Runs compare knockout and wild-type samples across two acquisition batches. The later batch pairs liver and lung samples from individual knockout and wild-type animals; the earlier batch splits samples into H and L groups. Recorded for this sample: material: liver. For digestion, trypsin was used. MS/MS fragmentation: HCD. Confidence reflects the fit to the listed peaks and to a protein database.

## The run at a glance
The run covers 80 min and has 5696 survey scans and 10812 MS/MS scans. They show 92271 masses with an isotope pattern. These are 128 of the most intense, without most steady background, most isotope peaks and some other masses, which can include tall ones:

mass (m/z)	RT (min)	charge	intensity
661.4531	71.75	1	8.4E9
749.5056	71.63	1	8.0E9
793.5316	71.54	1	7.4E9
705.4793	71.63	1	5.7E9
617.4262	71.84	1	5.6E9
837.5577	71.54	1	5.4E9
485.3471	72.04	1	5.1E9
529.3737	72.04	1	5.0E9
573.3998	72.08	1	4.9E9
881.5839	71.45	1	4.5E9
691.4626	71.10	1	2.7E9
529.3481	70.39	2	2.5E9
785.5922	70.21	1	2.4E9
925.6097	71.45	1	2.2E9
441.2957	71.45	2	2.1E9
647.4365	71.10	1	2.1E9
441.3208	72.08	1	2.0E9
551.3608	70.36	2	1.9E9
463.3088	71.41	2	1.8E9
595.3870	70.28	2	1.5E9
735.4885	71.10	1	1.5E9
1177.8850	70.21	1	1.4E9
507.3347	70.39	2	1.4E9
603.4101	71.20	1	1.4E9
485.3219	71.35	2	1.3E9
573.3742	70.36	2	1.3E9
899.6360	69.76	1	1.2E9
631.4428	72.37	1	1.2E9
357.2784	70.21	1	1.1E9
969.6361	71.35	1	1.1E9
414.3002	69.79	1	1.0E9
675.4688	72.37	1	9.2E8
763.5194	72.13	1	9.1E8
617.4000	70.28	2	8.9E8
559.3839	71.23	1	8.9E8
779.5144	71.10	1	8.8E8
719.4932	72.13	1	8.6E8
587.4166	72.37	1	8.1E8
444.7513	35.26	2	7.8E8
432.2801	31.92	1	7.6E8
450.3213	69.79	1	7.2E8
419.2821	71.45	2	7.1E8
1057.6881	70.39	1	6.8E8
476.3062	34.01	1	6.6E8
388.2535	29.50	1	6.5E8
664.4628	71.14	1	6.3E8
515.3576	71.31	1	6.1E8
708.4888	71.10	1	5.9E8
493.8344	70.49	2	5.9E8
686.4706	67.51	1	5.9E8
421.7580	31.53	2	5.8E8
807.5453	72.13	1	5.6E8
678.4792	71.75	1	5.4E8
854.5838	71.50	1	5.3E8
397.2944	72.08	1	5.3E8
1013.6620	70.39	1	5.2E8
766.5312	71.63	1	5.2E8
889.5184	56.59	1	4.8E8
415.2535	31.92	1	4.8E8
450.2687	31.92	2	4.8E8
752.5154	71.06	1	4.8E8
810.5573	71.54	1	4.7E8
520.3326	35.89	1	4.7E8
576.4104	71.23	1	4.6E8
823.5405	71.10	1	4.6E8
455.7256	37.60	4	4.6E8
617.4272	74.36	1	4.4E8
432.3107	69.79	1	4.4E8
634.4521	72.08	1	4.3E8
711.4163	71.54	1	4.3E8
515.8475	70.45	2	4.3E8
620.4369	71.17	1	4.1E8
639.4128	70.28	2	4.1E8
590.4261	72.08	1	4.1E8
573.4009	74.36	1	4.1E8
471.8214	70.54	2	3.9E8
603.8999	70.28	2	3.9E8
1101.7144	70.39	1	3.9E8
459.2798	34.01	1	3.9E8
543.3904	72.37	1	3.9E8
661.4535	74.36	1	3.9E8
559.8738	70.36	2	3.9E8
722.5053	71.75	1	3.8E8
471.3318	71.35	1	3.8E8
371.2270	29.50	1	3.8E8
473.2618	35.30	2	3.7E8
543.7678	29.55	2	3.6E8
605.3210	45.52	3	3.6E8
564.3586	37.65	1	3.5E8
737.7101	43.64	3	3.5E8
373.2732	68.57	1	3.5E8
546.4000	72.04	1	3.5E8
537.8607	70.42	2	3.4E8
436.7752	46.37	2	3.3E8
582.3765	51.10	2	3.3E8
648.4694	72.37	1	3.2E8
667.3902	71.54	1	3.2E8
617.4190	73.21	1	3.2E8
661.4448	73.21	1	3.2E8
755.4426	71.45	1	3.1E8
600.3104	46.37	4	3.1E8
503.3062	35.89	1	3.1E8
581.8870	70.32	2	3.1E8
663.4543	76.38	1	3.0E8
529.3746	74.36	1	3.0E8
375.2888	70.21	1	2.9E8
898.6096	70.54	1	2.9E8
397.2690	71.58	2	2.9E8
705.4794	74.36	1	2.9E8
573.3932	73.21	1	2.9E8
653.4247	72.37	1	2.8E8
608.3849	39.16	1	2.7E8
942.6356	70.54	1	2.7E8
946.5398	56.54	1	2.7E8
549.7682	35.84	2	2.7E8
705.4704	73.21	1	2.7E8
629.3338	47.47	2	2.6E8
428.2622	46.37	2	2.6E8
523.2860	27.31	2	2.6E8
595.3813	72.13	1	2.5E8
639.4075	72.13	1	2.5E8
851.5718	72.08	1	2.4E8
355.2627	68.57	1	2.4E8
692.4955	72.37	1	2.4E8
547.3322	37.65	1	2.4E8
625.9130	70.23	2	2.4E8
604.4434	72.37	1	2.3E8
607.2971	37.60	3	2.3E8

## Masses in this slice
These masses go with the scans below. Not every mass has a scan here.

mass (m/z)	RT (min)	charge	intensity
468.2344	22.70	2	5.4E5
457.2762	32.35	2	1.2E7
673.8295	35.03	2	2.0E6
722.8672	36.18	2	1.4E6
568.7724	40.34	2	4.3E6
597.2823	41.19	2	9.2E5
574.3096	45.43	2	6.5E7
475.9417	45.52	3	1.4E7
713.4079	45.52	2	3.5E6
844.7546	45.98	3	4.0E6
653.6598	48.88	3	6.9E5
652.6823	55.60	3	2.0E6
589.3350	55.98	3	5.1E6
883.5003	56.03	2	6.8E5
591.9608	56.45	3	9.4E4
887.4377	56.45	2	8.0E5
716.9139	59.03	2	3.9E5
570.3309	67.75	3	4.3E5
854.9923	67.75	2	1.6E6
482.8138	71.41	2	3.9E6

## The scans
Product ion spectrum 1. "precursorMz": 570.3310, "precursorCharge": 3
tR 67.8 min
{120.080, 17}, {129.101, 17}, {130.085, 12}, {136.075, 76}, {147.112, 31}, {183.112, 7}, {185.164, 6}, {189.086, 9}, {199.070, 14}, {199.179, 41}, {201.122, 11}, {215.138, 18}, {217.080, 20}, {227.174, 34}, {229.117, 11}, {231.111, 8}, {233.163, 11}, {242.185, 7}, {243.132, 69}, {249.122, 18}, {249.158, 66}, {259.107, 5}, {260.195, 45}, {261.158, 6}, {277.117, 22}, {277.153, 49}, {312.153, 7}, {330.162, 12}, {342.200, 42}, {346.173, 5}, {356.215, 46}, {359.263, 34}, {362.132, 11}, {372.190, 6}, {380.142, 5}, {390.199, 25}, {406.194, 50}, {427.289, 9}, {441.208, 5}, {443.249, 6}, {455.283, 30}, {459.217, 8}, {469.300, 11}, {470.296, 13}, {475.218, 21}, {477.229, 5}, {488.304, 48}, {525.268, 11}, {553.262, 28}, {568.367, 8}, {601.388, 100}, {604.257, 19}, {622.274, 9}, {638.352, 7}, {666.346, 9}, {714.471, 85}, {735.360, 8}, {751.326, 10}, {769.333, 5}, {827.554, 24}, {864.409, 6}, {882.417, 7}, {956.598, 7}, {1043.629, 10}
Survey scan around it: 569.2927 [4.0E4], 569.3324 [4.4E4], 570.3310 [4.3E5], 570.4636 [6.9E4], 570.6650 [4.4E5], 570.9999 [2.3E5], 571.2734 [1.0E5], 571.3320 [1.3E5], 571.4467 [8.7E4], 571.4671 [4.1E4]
Rank 1: YLEFISEIIIEVLK - 99%
What each peak is: 147.112 (y1); 260.195 (y2); 359.263 (y3); 488.304 (y4); 601.388 (y5); 714.471 (y6); 827.554 (y7); 956.598 (y8); 1043.629 (y9); 277.153 (b2); 406.194 (b3); 553.262 (b4); 666.346 (b5); 882.417 (b7); 129.101 (y1-H2O); 130.085 (y1-NH3); 242.185 (y2-H2O); 470.296 (y4-H2O); 735.360 (b6-H2O); 864.409 (b7-H2O); 249.158 (a2); 525.268 (a4); 638.352 (a5); 183.112 (IS-H2O internal); 189.086 (SE-CO internal); 199.070 (SE-H2O internal); 199.179 (II-CO internal); 201.122 (IS internal); 215.138 (LE-CO internal); 217.080 (SE internal); 227.174 (II internal); 229.117 (EV internal); 233.163 (FI-CO internal); 243.132 (LE internal); 249.122 (EF-CO internal); 259.107 (EF-H2O internal); 261.158 (FI internal); 277.117 (EF internal); 312.153 (ISE-H2O internal); 330.162 (ISE internal); 342.200 (IEV internal); 356.215 (EII internal); 372.190 (LEF-H2O internal); 390.199 (LEF internal); 443.249 (ISEI internal); 455.283 (IIEV internal); 469.300 (EIII internal); 477.229 (EFIS internal); 120.080 (imm. F); 136.075 (imm. Y)

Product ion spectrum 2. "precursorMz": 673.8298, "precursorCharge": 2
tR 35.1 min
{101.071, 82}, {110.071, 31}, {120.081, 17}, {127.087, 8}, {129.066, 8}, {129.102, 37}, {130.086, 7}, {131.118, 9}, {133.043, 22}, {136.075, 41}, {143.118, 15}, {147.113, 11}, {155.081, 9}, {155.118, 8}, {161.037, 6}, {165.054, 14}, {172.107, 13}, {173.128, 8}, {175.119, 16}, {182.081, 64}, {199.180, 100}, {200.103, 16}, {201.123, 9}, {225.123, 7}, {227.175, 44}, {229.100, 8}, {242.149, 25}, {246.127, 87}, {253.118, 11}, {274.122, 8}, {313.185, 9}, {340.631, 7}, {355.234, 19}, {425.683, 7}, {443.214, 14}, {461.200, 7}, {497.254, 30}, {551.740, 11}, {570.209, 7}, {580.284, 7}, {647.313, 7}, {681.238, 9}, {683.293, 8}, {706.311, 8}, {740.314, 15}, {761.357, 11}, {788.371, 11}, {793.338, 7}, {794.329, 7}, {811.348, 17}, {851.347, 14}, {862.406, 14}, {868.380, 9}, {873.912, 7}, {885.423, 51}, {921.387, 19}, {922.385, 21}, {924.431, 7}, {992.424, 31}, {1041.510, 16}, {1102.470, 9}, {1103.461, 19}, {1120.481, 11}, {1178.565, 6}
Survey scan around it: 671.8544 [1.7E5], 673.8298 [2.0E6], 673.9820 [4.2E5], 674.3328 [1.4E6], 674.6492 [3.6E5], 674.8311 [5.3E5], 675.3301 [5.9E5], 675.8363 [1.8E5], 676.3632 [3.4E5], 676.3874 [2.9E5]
Rank 1: ILQAC[Carbamidomethyl]GGHSLGAY - 99%
What each peak is: 182.081 (y1); 253.118 (y2); 647.313 (y6); 761.357 (y8); 921.387 (y9); 461.200 (y9++); 992.424 (y10); 1120.481 (y11); 227.175 (b2); 355.234 (b3); 924.431 (b9); 1102.470 (y11-H2O); 1103.461 (y11-NH3); 551.740 (y11-H2O++); 199.180 (a2); 242.149 (LGA internal); 313.185 (LQA internal); 101.071 (imm. Q); 110.071 (imm. H); 133.043 (imm. C(cam)); 136.075 (imm. Y); 922.385 (y9 M+1)

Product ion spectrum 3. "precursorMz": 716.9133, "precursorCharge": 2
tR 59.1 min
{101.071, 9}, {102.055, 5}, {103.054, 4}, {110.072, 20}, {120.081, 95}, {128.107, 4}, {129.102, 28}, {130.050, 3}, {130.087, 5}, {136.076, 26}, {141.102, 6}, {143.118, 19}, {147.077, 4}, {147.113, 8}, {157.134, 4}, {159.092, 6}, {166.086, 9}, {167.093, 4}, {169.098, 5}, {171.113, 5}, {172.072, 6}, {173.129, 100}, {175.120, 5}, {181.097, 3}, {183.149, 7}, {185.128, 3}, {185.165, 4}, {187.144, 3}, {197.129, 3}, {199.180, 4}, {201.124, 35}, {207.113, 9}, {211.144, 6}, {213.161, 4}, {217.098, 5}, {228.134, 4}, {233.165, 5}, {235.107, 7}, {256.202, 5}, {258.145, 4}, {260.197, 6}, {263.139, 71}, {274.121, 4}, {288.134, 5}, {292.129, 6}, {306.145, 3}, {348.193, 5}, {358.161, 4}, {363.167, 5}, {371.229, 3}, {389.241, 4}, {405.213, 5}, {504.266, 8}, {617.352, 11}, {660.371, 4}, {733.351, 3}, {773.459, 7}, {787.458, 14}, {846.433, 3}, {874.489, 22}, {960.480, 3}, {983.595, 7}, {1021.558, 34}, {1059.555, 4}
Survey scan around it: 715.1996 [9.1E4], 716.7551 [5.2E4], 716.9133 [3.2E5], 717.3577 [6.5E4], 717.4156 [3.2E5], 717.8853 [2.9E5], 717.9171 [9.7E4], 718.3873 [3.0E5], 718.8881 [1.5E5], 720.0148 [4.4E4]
Rank 1: LPPGPTPLPIIGNF - 50%
What each peak is: 166.086 (y1); 211.144 (b2); 660.371 (b7); 773.459 (b8); 983.595 (b10); 183.149 (a2); 120.081 (imm. F)

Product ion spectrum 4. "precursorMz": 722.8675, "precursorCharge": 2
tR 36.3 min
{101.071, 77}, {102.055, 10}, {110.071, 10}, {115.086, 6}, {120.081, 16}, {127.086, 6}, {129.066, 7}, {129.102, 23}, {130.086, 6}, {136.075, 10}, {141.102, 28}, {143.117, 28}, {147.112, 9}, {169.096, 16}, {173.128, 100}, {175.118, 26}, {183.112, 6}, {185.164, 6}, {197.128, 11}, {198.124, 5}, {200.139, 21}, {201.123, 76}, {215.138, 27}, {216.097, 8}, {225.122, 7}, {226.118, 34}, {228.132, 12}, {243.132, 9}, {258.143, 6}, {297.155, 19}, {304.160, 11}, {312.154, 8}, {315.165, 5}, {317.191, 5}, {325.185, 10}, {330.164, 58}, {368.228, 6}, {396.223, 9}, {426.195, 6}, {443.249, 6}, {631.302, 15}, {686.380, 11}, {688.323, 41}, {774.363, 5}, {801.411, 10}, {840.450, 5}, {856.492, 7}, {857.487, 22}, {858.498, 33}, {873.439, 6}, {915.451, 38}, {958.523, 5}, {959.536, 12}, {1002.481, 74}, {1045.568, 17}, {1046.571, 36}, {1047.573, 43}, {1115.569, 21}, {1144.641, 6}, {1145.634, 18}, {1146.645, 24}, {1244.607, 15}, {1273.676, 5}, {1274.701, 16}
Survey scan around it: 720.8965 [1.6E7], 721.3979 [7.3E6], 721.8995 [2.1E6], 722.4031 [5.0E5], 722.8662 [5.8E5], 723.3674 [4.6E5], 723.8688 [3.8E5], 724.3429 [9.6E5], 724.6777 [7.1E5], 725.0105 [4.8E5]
Rank 1: SIEISGGLGPTEER - 99%
What each peak is: 175.118 (y1); 304.160 (y2); 631.302 (y5); 688.323 (y6); 801.411 (y7); 915.451 (y9); 1002.481 (y10); 1115.569 (y11); 1244.607 (y12); 201.123 (b2); 330.164 (b3); 443.249 (b4); 183.112 (b2-H2O); 312.154 (b3-H2O); 173.128 (a2); 215.138 (IE-CO internal); 225.122 (IE-H2O internal); 228.132 (GGL internal); 243.132 (IE internal); 258.143 (ISG internal); 315.165 (ISGG internal); 325.185 (GLGP internal); 102.055 (imm. E)

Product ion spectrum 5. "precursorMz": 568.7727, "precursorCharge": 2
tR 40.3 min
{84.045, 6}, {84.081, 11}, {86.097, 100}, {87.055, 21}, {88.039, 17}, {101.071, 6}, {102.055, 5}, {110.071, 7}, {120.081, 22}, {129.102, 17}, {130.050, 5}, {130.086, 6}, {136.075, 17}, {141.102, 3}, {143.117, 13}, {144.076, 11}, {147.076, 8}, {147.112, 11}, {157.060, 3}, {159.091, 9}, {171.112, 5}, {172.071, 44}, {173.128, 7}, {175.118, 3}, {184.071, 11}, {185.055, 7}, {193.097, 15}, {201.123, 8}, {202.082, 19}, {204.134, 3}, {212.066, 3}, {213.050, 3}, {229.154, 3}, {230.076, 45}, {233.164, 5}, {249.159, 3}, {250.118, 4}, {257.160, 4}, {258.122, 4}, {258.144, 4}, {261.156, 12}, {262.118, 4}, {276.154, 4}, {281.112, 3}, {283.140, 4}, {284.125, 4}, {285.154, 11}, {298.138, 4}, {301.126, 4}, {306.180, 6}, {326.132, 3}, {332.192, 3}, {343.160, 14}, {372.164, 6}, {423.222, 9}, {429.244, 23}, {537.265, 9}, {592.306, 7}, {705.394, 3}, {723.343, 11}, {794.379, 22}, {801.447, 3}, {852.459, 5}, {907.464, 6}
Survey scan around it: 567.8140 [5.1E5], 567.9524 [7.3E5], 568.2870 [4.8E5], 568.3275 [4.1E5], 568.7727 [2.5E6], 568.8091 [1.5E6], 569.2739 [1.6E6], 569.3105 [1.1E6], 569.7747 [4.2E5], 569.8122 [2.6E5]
Rank 1: NDIAWNFEK - 99%
What each peak is: 147.112 (y1); 276.154 (y2); 423.222 (y3); 537.265 (y4); 723.343 (y5); 794.379 (y6); 907.464 (y7); 230.076 (b2); 343.160 (b3); 129.102 (y1-H2O); 130.086 (y1-NH3); 258.144 (y2-H2O); 212.066 (b2-H2O); 213.050 (b2-NH3); 326.132 (b3-NH3); 87.055 (a1); 202.082 (a2); 258.122 (AW internal); 262.118 (NF internal); 301.126 (WN internal); 372.164 (AWN internal); 84.045 (imm. E-H2O); 84.081 (imm. K-NH3); 86.097 (imm. L/I); 88.039 (imm. D); 102.055 (imm. E); 120.081 (imm. F); 159.091 (imm. W)

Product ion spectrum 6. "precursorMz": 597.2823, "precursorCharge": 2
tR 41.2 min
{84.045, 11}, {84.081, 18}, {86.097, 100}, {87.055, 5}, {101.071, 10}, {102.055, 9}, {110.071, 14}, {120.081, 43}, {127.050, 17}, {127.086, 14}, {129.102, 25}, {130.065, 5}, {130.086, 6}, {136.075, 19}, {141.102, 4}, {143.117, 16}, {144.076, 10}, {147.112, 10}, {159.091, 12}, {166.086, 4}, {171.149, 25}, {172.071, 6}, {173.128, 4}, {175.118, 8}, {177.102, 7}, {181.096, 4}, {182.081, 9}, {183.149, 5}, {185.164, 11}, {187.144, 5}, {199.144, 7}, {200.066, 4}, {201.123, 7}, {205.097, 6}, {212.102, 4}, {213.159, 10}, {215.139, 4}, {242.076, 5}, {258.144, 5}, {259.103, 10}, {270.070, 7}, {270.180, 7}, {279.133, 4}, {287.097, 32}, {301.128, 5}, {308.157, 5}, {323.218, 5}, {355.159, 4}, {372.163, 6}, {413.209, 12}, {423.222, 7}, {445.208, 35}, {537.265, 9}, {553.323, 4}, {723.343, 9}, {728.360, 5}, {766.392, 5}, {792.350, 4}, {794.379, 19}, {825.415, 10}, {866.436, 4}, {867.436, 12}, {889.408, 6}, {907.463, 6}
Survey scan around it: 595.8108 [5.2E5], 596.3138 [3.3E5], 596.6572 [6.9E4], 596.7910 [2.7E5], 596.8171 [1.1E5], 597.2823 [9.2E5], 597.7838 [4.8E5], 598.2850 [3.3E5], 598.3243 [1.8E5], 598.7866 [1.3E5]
Against scan 5, the neutral mass is about 57.02 Da heavier. The peaks in common include scan 5's y1, y3, y4, y5, y6 and y7. Shifted by that mass: that scan's b2 to 287.097.
Rank 1: [Carbamidomethyl]-NDIAWNFEK - 85%
What each peak is: 147.112 (y1); 423.222 (y3); 537.265 (y4); 723.343 (y5); 794.379 (y6); 907.463 (y7); 172.071 (b1); 287.097 (b2); 129.102 (y1-H2O); 130.086 (y1-NH3); 258.144 (y2-H2O); 270.070 (b2-NH3); 144.076 (a1); 259.103 (a2); 301.128 (WN internal); 372.163 (AWN internal); 84.045 (imm. E-H2O); 84.081 (imm. K-NH3); 86.097 (imm. L/I); 87.055 (imm. N); 102.055 (imm. E); 120.081 (imm. F); 159.091 (imm. W)

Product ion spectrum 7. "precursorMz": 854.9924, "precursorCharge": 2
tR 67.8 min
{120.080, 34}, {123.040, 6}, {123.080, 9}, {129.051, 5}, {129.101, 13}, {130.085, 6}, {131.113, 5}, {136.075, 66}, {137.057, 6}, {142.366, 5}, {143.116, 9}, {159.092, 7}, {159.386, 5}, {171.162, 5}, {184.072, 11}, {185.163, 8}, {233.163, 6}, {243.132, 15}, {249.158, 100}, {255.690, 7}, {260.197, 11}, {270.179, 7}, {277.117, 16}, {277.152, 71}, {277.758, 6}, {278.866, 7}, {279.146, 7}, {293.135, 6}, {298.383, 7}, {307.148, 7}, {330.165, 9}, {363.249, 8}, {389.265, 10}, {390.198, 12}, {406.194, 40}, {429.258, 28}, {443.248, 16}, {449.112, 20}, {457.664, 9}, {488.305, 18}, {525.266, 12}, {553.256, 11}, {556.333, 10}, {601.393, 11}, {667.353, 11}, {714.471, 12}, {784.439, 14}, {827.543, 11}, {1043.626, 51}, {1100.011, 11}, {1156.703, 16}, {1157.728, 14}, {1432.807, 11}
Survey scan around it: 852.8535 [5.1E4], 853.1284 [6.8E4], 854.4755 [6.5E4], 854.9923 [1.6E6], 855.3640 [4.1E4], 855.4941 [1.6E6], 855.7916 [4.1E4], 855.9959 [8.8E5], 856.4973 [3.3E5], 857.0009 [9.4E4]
The same neutral mass as scan 1, at another charge and at about the same time. Shared peaks include that scan's b3, b4, y2, y4, y5, y6, y7 and y9.
Rank 1: YLEFISEIIIEVLK - 99%
What each peak is: 260.197 (y2); 488.305 (y4); 601.393 (y5); 714.471 (y6); 827.543 (y7); 1043.626 (y9); 1156.703 (y10); 1432.807 (y12); 277.152 (b2); 406.194 (b3); 553.256 (b4); 129.101 (y1-H2O); 130.085 (y1-NH3); 249.158 (a2); 525.266 (a4); 243.132 (LE internal); 277.117 (EF internal); 330.165 (ISE internal); 390.198 (LEF internal); 443.248 (ISEI internal); 120.080 (imm. F); 136.075 (imm. Y)

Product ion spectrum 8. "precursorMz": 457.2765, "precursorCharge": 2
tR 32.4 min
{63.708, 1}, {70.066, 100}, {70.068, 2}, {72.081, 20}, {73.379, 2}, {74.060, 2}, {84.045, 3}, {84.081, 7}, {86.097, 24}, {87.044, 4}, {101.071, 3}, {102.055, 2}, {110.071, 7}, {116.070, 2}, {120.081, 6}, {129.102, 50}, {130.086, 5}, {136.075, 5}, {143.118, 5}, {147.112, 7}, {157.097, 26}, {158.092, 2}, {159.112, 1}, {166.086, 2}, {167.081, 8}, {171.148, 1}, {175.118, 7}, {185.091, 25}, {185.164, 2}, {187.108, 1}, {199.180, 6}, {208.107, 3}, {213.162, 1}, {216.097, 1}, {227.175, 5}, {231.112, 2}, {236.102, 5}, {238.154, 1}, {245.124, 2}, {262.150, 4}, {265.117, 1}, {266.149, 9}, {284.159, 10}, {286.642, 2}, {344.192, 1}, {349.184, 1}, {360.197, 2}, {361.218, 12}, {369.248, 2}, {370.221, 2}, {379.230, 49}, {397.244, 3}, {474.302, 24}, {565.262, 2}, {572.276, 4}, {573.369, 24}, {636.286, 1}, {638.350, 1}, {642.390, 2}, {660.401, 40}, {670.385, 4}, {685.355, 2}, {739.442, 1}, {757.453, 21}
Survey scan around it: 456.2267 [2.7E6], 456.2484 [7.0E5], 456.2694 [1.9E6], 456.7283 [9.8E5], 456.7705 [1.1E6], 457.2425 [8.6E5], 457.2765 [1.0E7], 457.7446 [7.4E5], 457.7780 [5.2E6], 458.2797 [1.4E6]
Rank 1: GVPSVIVSR - 99%
What each peak is: 175.118 (y1); 262.150 (y2); 361.218 (y3); 474.302 (y4); 573.369 (y5); 660.401 (y6); 757.453 (y7); 379.230 (y7++); 157.097 (b2); 158.092 (y1-NH3); 245.124 (y2-NH3); 344.192 (y3-NH3); 642.390 (y6-H2O); 370.221 (y7-H2O++); 129.102 (a2); 159.112 (SV-CO internal); 167.081 (PS-H2O internal); 185.091 (PS internal); 187.108 (SV internal); 266.149 (VPS-H2O internal); 284.159 (VPS internal); 397.244 (PSVI internal); 70.066 (imm. P); 72.081 (imm. V); 86.097 (imm. L/I)

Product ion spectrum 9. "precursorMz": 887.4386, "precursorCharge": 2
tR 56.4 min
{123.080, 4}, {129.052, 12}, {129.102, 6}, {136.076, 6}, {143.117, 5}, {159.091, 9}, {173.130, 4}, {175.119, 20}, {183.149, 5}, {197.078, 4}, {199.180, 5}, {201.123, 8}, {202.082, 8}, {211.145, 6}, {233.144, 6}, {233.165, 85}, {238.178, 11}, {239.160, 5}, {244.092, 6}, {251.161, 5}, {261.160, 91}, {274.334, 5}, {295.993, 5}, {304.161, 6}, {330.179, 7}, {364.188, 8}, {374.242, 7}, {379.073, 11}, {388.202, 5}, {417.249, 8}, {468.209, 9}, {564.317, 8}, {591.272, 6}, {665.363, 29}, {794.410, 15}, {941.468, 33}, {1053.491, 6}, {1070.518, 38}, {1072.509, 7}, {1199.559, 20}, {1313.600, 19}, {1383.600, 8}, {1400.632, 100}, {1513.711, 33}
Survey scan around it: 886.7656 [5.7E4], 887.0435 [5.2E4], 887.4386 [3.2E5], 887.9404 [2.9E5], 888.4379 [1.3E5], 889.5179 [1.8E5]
Rank 1: FLISNEEFETFLER - 99%
What each peak is: 175.119 (y1); 304.161 (y2); 417.249 (y3); 564.317 (y4); 665.363 (y5); 794.410 (y6); 941.468 (y7); 1070.518 (y8); 1199.559 (y9); 1313.600 (y10); 1400.632 (y11); 1513.711 (y12); 261.160 (b2); 374.242 (b3); 1053.491 (y8-NH3); 591.272 (y9-H2O++); 1383.600 (y11-NH3); 233.165 (a2); 173.130 (IS-CO internal); 201.123 (IS internal); 202.082 (SN internal); 244.092 (NE internal)

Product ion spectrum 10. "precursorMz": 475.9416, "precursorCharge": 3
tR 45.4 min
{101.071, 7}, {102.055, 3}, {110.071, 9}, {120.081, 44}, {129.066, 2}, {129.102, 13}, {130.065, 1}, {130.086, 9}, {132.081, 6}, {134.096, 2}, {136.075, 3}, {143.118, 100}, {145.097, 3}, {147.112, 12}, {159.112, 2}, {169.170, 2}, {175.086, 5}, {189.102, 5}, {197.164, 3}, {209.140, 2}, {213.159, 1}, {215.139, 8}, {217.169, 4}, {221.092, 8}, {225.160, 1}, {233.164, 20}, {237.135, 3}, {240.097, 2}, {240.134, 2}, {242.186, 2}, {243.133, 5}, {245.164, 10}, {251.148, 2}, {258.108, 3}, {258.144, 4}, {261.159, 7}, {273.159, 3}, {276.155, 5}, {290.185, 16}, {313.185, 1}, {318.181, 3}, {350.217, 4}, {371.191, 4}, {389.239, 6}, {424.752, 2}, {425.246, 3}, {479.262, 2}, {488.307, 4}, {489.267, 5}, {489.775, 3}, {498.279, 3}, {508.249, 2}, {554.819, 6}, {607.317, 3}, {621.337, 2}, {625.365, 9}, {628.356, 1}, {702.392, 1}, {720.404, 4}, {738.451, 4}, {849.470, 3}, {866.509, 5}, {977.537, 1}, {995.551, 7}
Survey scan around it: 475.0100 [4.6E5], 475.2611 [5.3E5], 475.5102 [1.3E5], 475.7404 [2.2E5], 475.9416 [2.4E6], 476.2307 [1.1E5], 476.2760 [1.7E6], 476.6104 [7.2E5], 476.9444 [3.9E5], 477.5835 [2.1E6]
Rank 1: [Carbamidomethyl]-LFLEQIHVLEK - 90%
What each peak is: 147.112 (y1); 276.155 (y2); 389.239 (y3); 488.307 (y4); 625.365 (y5); 313.185 (y5++); 738.451 (y6); 866.509 (y7); 995.551 (y8); 498.279 (y8++); 554.819 (y9++); 628.356 (y10++); 318.181 (b2); 129.102 (y1-H2O); 130.086 (y1-NH3); 258.144 (y2-H2O); 424.752 (y7-H2O++); 425.246 (y7-NH3++); 977.537 (y8-H2O); 143.118 (a1); 290.185 (a2); 209.140 (HV-CO internal); 213.159 (VL internal); 215.139 (LE-CO internal); 233.164 (FL-CO internal); 237.135 (HV internal); 240.097 (EQ-H2O internal); 243.133 (LE internal); 251.148 (IH internal); 258.108 (EQ internal); 261.159 (FL internal); 350.217 (IHV internal); 371.191 (LEQ internal); 479.262 (HVLE internal); 508.249 (EQIH internal); 101.071 (imm. Q); 102.055 (imm. E); 110.071 (imm. H); 120.081 (imm. F)

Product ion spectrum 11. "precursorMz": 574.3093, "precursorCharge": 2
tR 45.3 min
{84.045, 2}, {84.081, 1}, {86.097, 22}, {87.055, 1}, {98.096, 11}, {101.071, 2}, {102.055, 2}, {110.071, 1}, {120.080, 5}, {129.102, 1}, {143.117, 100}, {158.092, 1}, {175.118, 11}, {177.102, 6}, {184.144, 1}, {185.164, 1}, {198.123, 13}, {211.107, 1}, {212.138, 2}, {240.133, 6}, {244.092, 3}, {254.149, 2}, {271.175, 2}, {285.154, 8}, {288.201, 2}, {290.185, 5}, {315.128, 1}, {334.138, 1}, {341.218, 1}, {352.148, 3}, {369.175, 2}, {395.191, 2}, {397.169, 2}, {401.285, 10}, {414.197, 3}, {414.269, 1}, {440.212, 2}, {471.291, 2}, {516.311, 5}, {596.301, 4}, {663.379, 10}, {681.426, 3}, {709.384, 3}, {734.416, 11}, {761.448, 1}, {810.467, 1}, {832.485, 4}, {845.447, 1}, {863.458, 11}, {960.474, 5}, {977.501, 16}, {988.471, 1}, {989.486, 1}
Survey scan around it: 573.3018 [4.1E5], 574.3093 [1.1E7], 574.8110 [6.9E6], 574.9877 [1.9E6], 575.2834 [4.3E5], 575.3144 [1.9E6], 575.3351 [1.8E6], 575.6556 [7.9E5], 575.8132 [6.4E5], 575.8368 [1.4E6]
Rank 1: [Carbamidomethyl]-INEAFDLLR - 85%
What each peak is: 175.118 (y1); 288.201 (y2); 401.285 (y3); 516.311 (y4); 663.379 (y5); 734.416 (y6); 863.458 (y7); 977.501 (y8); 285.154 (b2); 414.197 (b3); 158.092 (y1-NH3); 271.175 (y2-NH3); 845.447 (y7-H2O); 960.474 (y8-NH3); 397.169 (b3-NH3); 143.117 (a1); 244.092 (NE internal); 315.128 (NEA internal); 334.138 (AFD internal); 84.045 (imm. E-H2O); 86.097 (imm. L/I); 87.055 (imm. N); 102.055 (imm. E); 120.080 (imm. F)

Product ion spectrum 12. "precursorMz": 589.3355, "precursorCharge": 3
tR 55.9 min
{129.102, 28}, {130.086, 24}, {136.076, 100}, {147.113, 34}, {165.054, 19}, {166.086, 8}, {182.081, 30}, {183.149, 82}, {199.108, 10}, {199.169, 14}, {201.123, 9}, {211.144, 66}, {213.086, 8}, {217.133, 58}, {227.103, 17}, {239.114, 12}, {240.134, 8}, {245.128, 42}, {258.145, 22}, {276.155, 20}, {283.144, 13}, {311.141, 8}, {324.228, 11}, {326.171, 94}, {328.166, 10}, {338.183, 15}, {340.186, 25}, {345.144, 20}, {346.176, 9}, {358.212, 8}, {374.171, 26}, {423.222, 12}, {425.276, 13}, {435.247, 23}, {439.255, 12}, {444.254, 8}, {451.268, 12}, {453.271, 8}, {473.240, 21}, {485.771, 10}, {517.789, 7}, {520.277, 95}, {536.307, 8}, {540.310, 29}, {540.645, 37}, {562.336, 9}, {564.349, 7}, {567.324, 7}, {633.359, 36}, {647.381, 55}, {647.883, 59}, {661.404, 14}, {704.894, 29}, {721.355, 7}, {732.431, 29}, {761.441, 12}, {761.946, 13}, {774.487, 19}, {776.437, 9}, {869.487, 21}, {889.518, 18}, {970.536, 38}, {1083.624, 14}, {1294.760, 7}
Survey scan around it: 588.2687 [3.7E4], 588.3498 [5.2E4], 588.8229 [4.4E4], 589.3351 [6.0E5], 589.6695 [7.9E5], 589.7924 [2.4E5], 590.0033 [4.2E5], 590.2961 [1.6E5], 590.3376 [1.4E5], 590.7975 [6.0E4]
Rank 1: FPLDPLITHVLPFEK - 99%
What each peak is: 147.113 (y1); 276.155 (y2); 423.222 (y3); 520.277 (y4); 633.359 (y5); 732.431 (y6); 869.487 (y7); 435.247 (y7++); 970.536 (y8); 485.771 (y8++); 1083.624 (y9); 647.381 (y11++); 704.894 (y12++); 761.441 (y13++); 540.310 (y14+++); 245.128 (b2); 358.212 (b3); 473.240 (b4); 517.789 (b9++); 567.324 (b10++); 129.102 (y1-H2O); 130.086 (y1-NH3); 258.145 (y2-H2O); 217.133 (a2); 324.228 (PLI internal); 326.171 (PLD internal); 338.183 (THV internal); 374.171 (PFE internal); 425.276 (PLIT internal); 439.255 (LDPL internal); 451.268 (ITHV internal); 536.307 (PLDPL internal); 562.336 (PLITH internal); 661.404 (PLITHV internal); 540.645 (y14+++ M+1); 647.883 (y11++ M+1); 761.946 (y13++ M+1)

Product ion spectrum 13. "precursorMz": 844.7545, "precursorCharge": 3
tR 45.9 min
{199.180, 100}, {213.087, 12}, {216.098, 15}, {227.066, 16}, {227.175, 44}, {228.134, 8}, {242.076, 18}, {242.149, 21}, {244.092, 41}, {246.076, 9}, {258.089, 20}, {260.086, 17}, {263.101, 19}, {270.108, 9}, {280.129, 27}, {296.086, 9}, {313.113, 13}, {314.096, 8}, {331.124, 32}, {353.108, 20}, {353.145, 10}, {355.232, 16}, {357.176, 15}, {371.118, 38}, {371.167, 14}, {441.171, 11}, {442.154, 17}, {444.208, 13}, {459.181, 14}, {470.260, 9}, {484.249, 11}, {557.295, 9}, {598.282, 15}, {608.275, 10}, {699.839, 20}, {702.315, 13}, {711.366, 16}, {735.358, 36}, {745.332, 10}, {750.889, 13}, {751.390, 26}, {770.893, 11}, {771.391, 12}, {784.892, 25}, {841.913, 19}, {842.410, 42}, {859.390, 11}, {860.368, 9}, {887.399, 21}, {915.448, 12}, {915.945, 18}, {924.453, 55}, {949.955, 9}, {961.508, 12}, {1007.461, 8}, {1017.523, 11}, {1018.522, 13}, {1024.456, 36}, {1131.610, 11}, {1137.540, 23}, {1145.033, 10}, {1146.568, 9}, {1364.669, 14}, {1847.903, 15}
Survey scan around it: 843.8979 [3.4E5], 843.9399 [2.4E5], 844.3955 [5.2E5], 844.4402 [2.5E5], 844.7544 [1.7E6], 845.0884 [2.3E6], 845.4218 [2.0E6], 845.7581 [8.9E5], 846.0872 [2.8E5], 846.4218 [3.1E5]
Rank 1: LLQDSGAPDGTLNIIHGQHDAVNF - 90%
What each peak is: 280.129 (y2); 702.315 (y6); 887.399 (y8); 1024.456 (y9); 1137.540 (y10); 1364.669 (y12); 1847.903 (y17); 924.453 (y17++); 227.175 (b2); 355.232 (b3); 470.260 (b4); 557.295 (b5); 263.101 (y2-NH3); 915.448 (y17-H2O++); 915.945 (y17-NH3++); 1145.033 (y22-NH3++); 199.180 (a2); 216.098 (SGA internal); 242.076 (DSG-H2O internal); 260.086 (DSG internal); 270.108 (PDG internal); 313.113 (QDS-H2O internal); 331.124 (QDS internal); 357.176 (LQD internal); 444.208 (LQDS internal); 598.282 (PDGTLN internal)

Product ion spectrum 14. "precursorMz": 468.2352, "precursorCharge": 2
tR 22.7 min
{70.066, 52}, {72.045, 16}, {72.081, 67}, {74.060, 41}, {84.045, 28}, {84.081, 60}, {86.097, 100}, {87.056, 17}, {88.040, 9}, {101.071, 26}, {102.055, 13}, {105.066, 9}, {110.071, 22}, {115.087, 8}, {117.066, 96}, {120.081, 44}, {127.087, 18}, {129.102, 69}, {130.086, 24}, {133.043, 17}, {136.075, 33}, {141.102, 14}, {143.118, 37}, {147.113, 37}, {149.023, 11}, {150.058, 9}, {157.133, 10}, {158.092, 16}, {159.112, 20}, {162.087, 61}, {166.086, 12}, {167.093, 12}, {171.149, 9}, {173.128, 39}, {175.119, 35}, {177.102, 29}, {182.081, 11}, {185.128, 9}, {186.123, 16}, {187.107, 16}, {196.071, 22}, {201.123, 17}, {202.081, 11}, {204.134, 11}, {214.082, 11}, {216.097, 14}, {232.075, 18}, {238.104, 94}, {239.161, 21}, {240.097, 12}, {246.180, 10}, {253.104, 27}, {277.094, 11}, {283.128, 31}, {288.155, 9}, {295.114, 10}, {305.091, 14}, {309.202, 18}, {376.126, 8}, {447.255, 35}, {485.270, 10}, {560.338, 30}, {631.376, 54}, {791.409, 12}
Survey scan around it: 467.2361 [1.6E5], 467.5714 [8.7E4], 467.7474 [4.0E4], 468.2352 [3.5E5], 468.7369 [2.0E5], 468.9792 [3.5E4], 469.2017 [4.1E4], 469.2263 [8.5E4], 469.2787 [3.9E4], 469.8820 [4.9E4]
Rank 1: [Carbamidomethyl]-SC[Carbamidomethyl]ALSNVK - 85%
What each peak is: 147.113 (y1); 246.180 (y2); 447.255 (y4); 560.338 (y5); 631.376 (y6); 791.409 (y7); 305.091 (b2); 376.126 (b3); 129.102 (y1-H2O); 130.086 (y1-NH3); 117.066 (a1); 277.094 (a2); 72.081 (imm. V); 84.081 (imm. K-NH3); 86.097 (imm. L/I); 87.056 (imm. N); 133.043 (imm. C(cam))

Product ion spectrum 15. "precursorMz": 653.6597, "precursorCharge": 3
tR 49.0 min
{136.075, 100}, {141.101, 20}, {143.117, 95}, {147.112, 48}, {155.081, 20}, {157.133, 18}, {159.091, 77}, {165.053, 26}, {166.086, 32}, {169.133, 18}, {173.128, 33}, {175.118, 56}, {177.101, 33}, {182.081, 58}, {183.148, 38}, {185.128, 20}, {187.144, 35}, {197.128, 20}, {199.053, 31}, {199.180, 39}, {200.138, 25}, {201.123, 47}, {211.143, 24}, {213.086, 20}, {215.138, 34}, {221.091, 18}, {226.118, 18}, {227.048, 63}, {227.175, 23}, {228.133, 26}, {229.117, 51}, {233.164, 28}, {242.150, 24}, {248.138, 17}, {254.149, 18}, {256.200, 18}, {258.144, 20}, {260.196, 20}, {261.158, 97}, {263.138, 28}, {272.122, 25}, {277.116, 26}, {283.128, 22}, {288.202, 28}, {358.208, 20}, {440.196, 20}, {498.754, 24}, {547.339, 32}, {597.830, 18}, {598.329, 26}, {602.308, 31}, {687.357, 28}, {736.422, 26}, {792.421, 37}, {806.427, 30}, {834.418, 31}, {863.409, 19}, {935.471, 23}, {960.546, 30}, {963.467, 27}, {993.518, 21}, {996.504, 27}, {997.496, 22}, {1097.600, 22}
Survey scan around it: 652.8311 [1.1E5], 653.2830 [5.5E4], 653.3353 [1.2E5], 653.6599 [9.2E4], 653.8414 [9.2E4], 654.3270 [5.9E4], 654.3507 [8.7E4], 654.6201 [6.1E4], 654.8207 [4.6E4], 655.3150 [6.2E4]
Rank 1: YVRPGGGFEPN[Deamidated]FTLFEK - 50%
What each peak is: 147.112 (y1); 996.504 (y8); 498.754 (y8++); 263.138 (b2); 687.357 (b7); 834.418 (b8); 963.467 (b9); 258.144 (y2-H2O); 806.427 (a8); 935.471 (a9); 136.075 (imm. Y)

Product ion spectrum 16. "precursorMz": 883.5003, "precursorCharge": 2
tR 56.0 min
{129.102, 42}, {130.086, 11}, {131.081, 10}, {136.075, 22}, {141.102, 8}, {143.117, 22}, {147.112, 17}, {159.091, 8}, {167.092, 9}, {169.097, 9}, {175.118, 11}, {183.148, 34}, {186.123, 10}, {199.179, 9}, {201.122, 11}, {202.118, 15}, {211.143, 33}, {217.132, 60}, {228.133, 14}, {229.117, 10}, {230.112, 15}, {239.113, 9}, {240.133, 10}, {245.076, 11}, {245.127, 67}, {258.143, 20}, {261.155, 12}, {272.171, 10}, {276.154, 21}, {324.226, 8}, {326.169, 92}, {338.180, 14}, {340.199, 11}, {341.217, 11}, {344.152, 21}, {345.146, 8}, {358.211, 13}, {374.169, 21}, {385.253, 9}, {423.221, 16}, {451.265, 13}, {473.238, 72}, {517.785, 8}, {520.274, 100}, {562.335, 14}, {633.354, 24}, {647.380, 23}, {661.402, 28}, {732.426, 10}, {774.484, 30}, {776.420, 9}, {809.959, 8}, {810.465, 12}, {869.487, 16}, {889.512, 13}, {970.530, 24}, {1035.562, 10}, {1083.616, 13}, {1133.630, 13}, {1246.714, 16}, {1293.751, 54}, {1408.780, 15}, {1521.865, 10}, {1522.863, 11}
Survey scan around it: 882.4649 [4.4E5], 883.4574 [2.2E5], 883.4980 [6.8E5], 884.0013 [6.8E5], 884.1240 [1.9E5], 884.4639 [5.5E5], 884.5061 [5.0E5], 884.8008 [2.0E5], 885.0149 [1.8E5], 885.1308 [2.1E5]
The same neutral mass as scan 12, at another charge and at about the same time. The peaks in common include that scan's y3, y4, y5, y6, y7, y8, y9 and y11++.
Rank 1: FPLDPLITHVLPFEK - 99%
What each peak is: 147.112 (y1); 276.154 (y2); 423.221 (y3); 520.274 (y4); 633.354 (y5); 732.426 (y6); 869.487 (y7); 970.530 (y8); 1083.616 (y9); 1293.751 (y11); 647.380 (y11++); 1408.780 (y12); 1521.865 (y13); 809.959 (y14++); 245.127 (b2); 358.211 (b3); 473.238 (b4); 517.785 (b9++); 1133.630 (b10); 1246.714 (b11); 129.102 (y1-H2O); 130.086 (y1-NH3); 258.143 (y2-H2O); 340.199 (b3-H2O); 217.132 (a2); 183.148 (PL-CO internal); 201.122 (LD-CO internal); 211.143 (PL internal); 229.117 (LD internal); 239.113 (TH internal); 324.226 (PLI internal); 326.169 (PLD internal); 338.180 (THV internal); 374.169 (PFE internal); 451.265 (ITHV internal); 562.335 (PLITH internal); 661.402 (PLITHV internal); 810.465 (y14++ M+1); 1522.863 (y13 M+1)

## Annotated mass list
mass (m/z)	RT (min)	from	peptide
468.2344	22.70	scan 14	[Carbamidomethyl]-SC[Carbamidomethyl]ALSNVK
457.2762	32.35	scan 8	GVPSVIVSR
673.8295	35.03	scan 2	ILQAC[Carbamidomethyl]GGHSLGAY
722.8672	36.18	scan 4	SIEISGGLGPTEER
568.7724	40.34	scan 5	NDIAWNFEK
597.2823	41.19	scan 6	[Carbamidomethyl]-NDIAWNFEK
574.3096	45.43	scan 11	[Carbamidomethyl]-INEAFDLLR
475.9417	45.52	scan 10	[Carbamidomethyl]-LFLEQIHVLEK
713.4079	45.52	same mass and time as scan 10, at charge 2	[Carbamidomethyl]-LFLEQIHVLEK
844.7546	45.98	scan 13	LLQDSGAPDGTLNIIHGQHDAVNF
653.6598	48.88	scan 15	YVRPGGGFEPN[Deamidated]FTLFEK (uncertain)
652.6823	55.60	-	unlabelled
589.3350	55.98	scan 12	FPLDPLITHVLPFEK
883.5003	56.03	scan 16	FPLDPLITHVLPFEK
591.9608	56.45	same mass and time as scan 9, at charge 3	FLISNEEFETFLER
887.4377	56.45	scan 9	FLISNEEFETFLER
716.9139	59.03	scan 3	LPPGPTPLPIIGNF (uncertain)
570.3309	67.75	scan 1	YLEFISEIIIEVLK
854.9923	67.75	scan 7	YLEFISEIIIEVLK
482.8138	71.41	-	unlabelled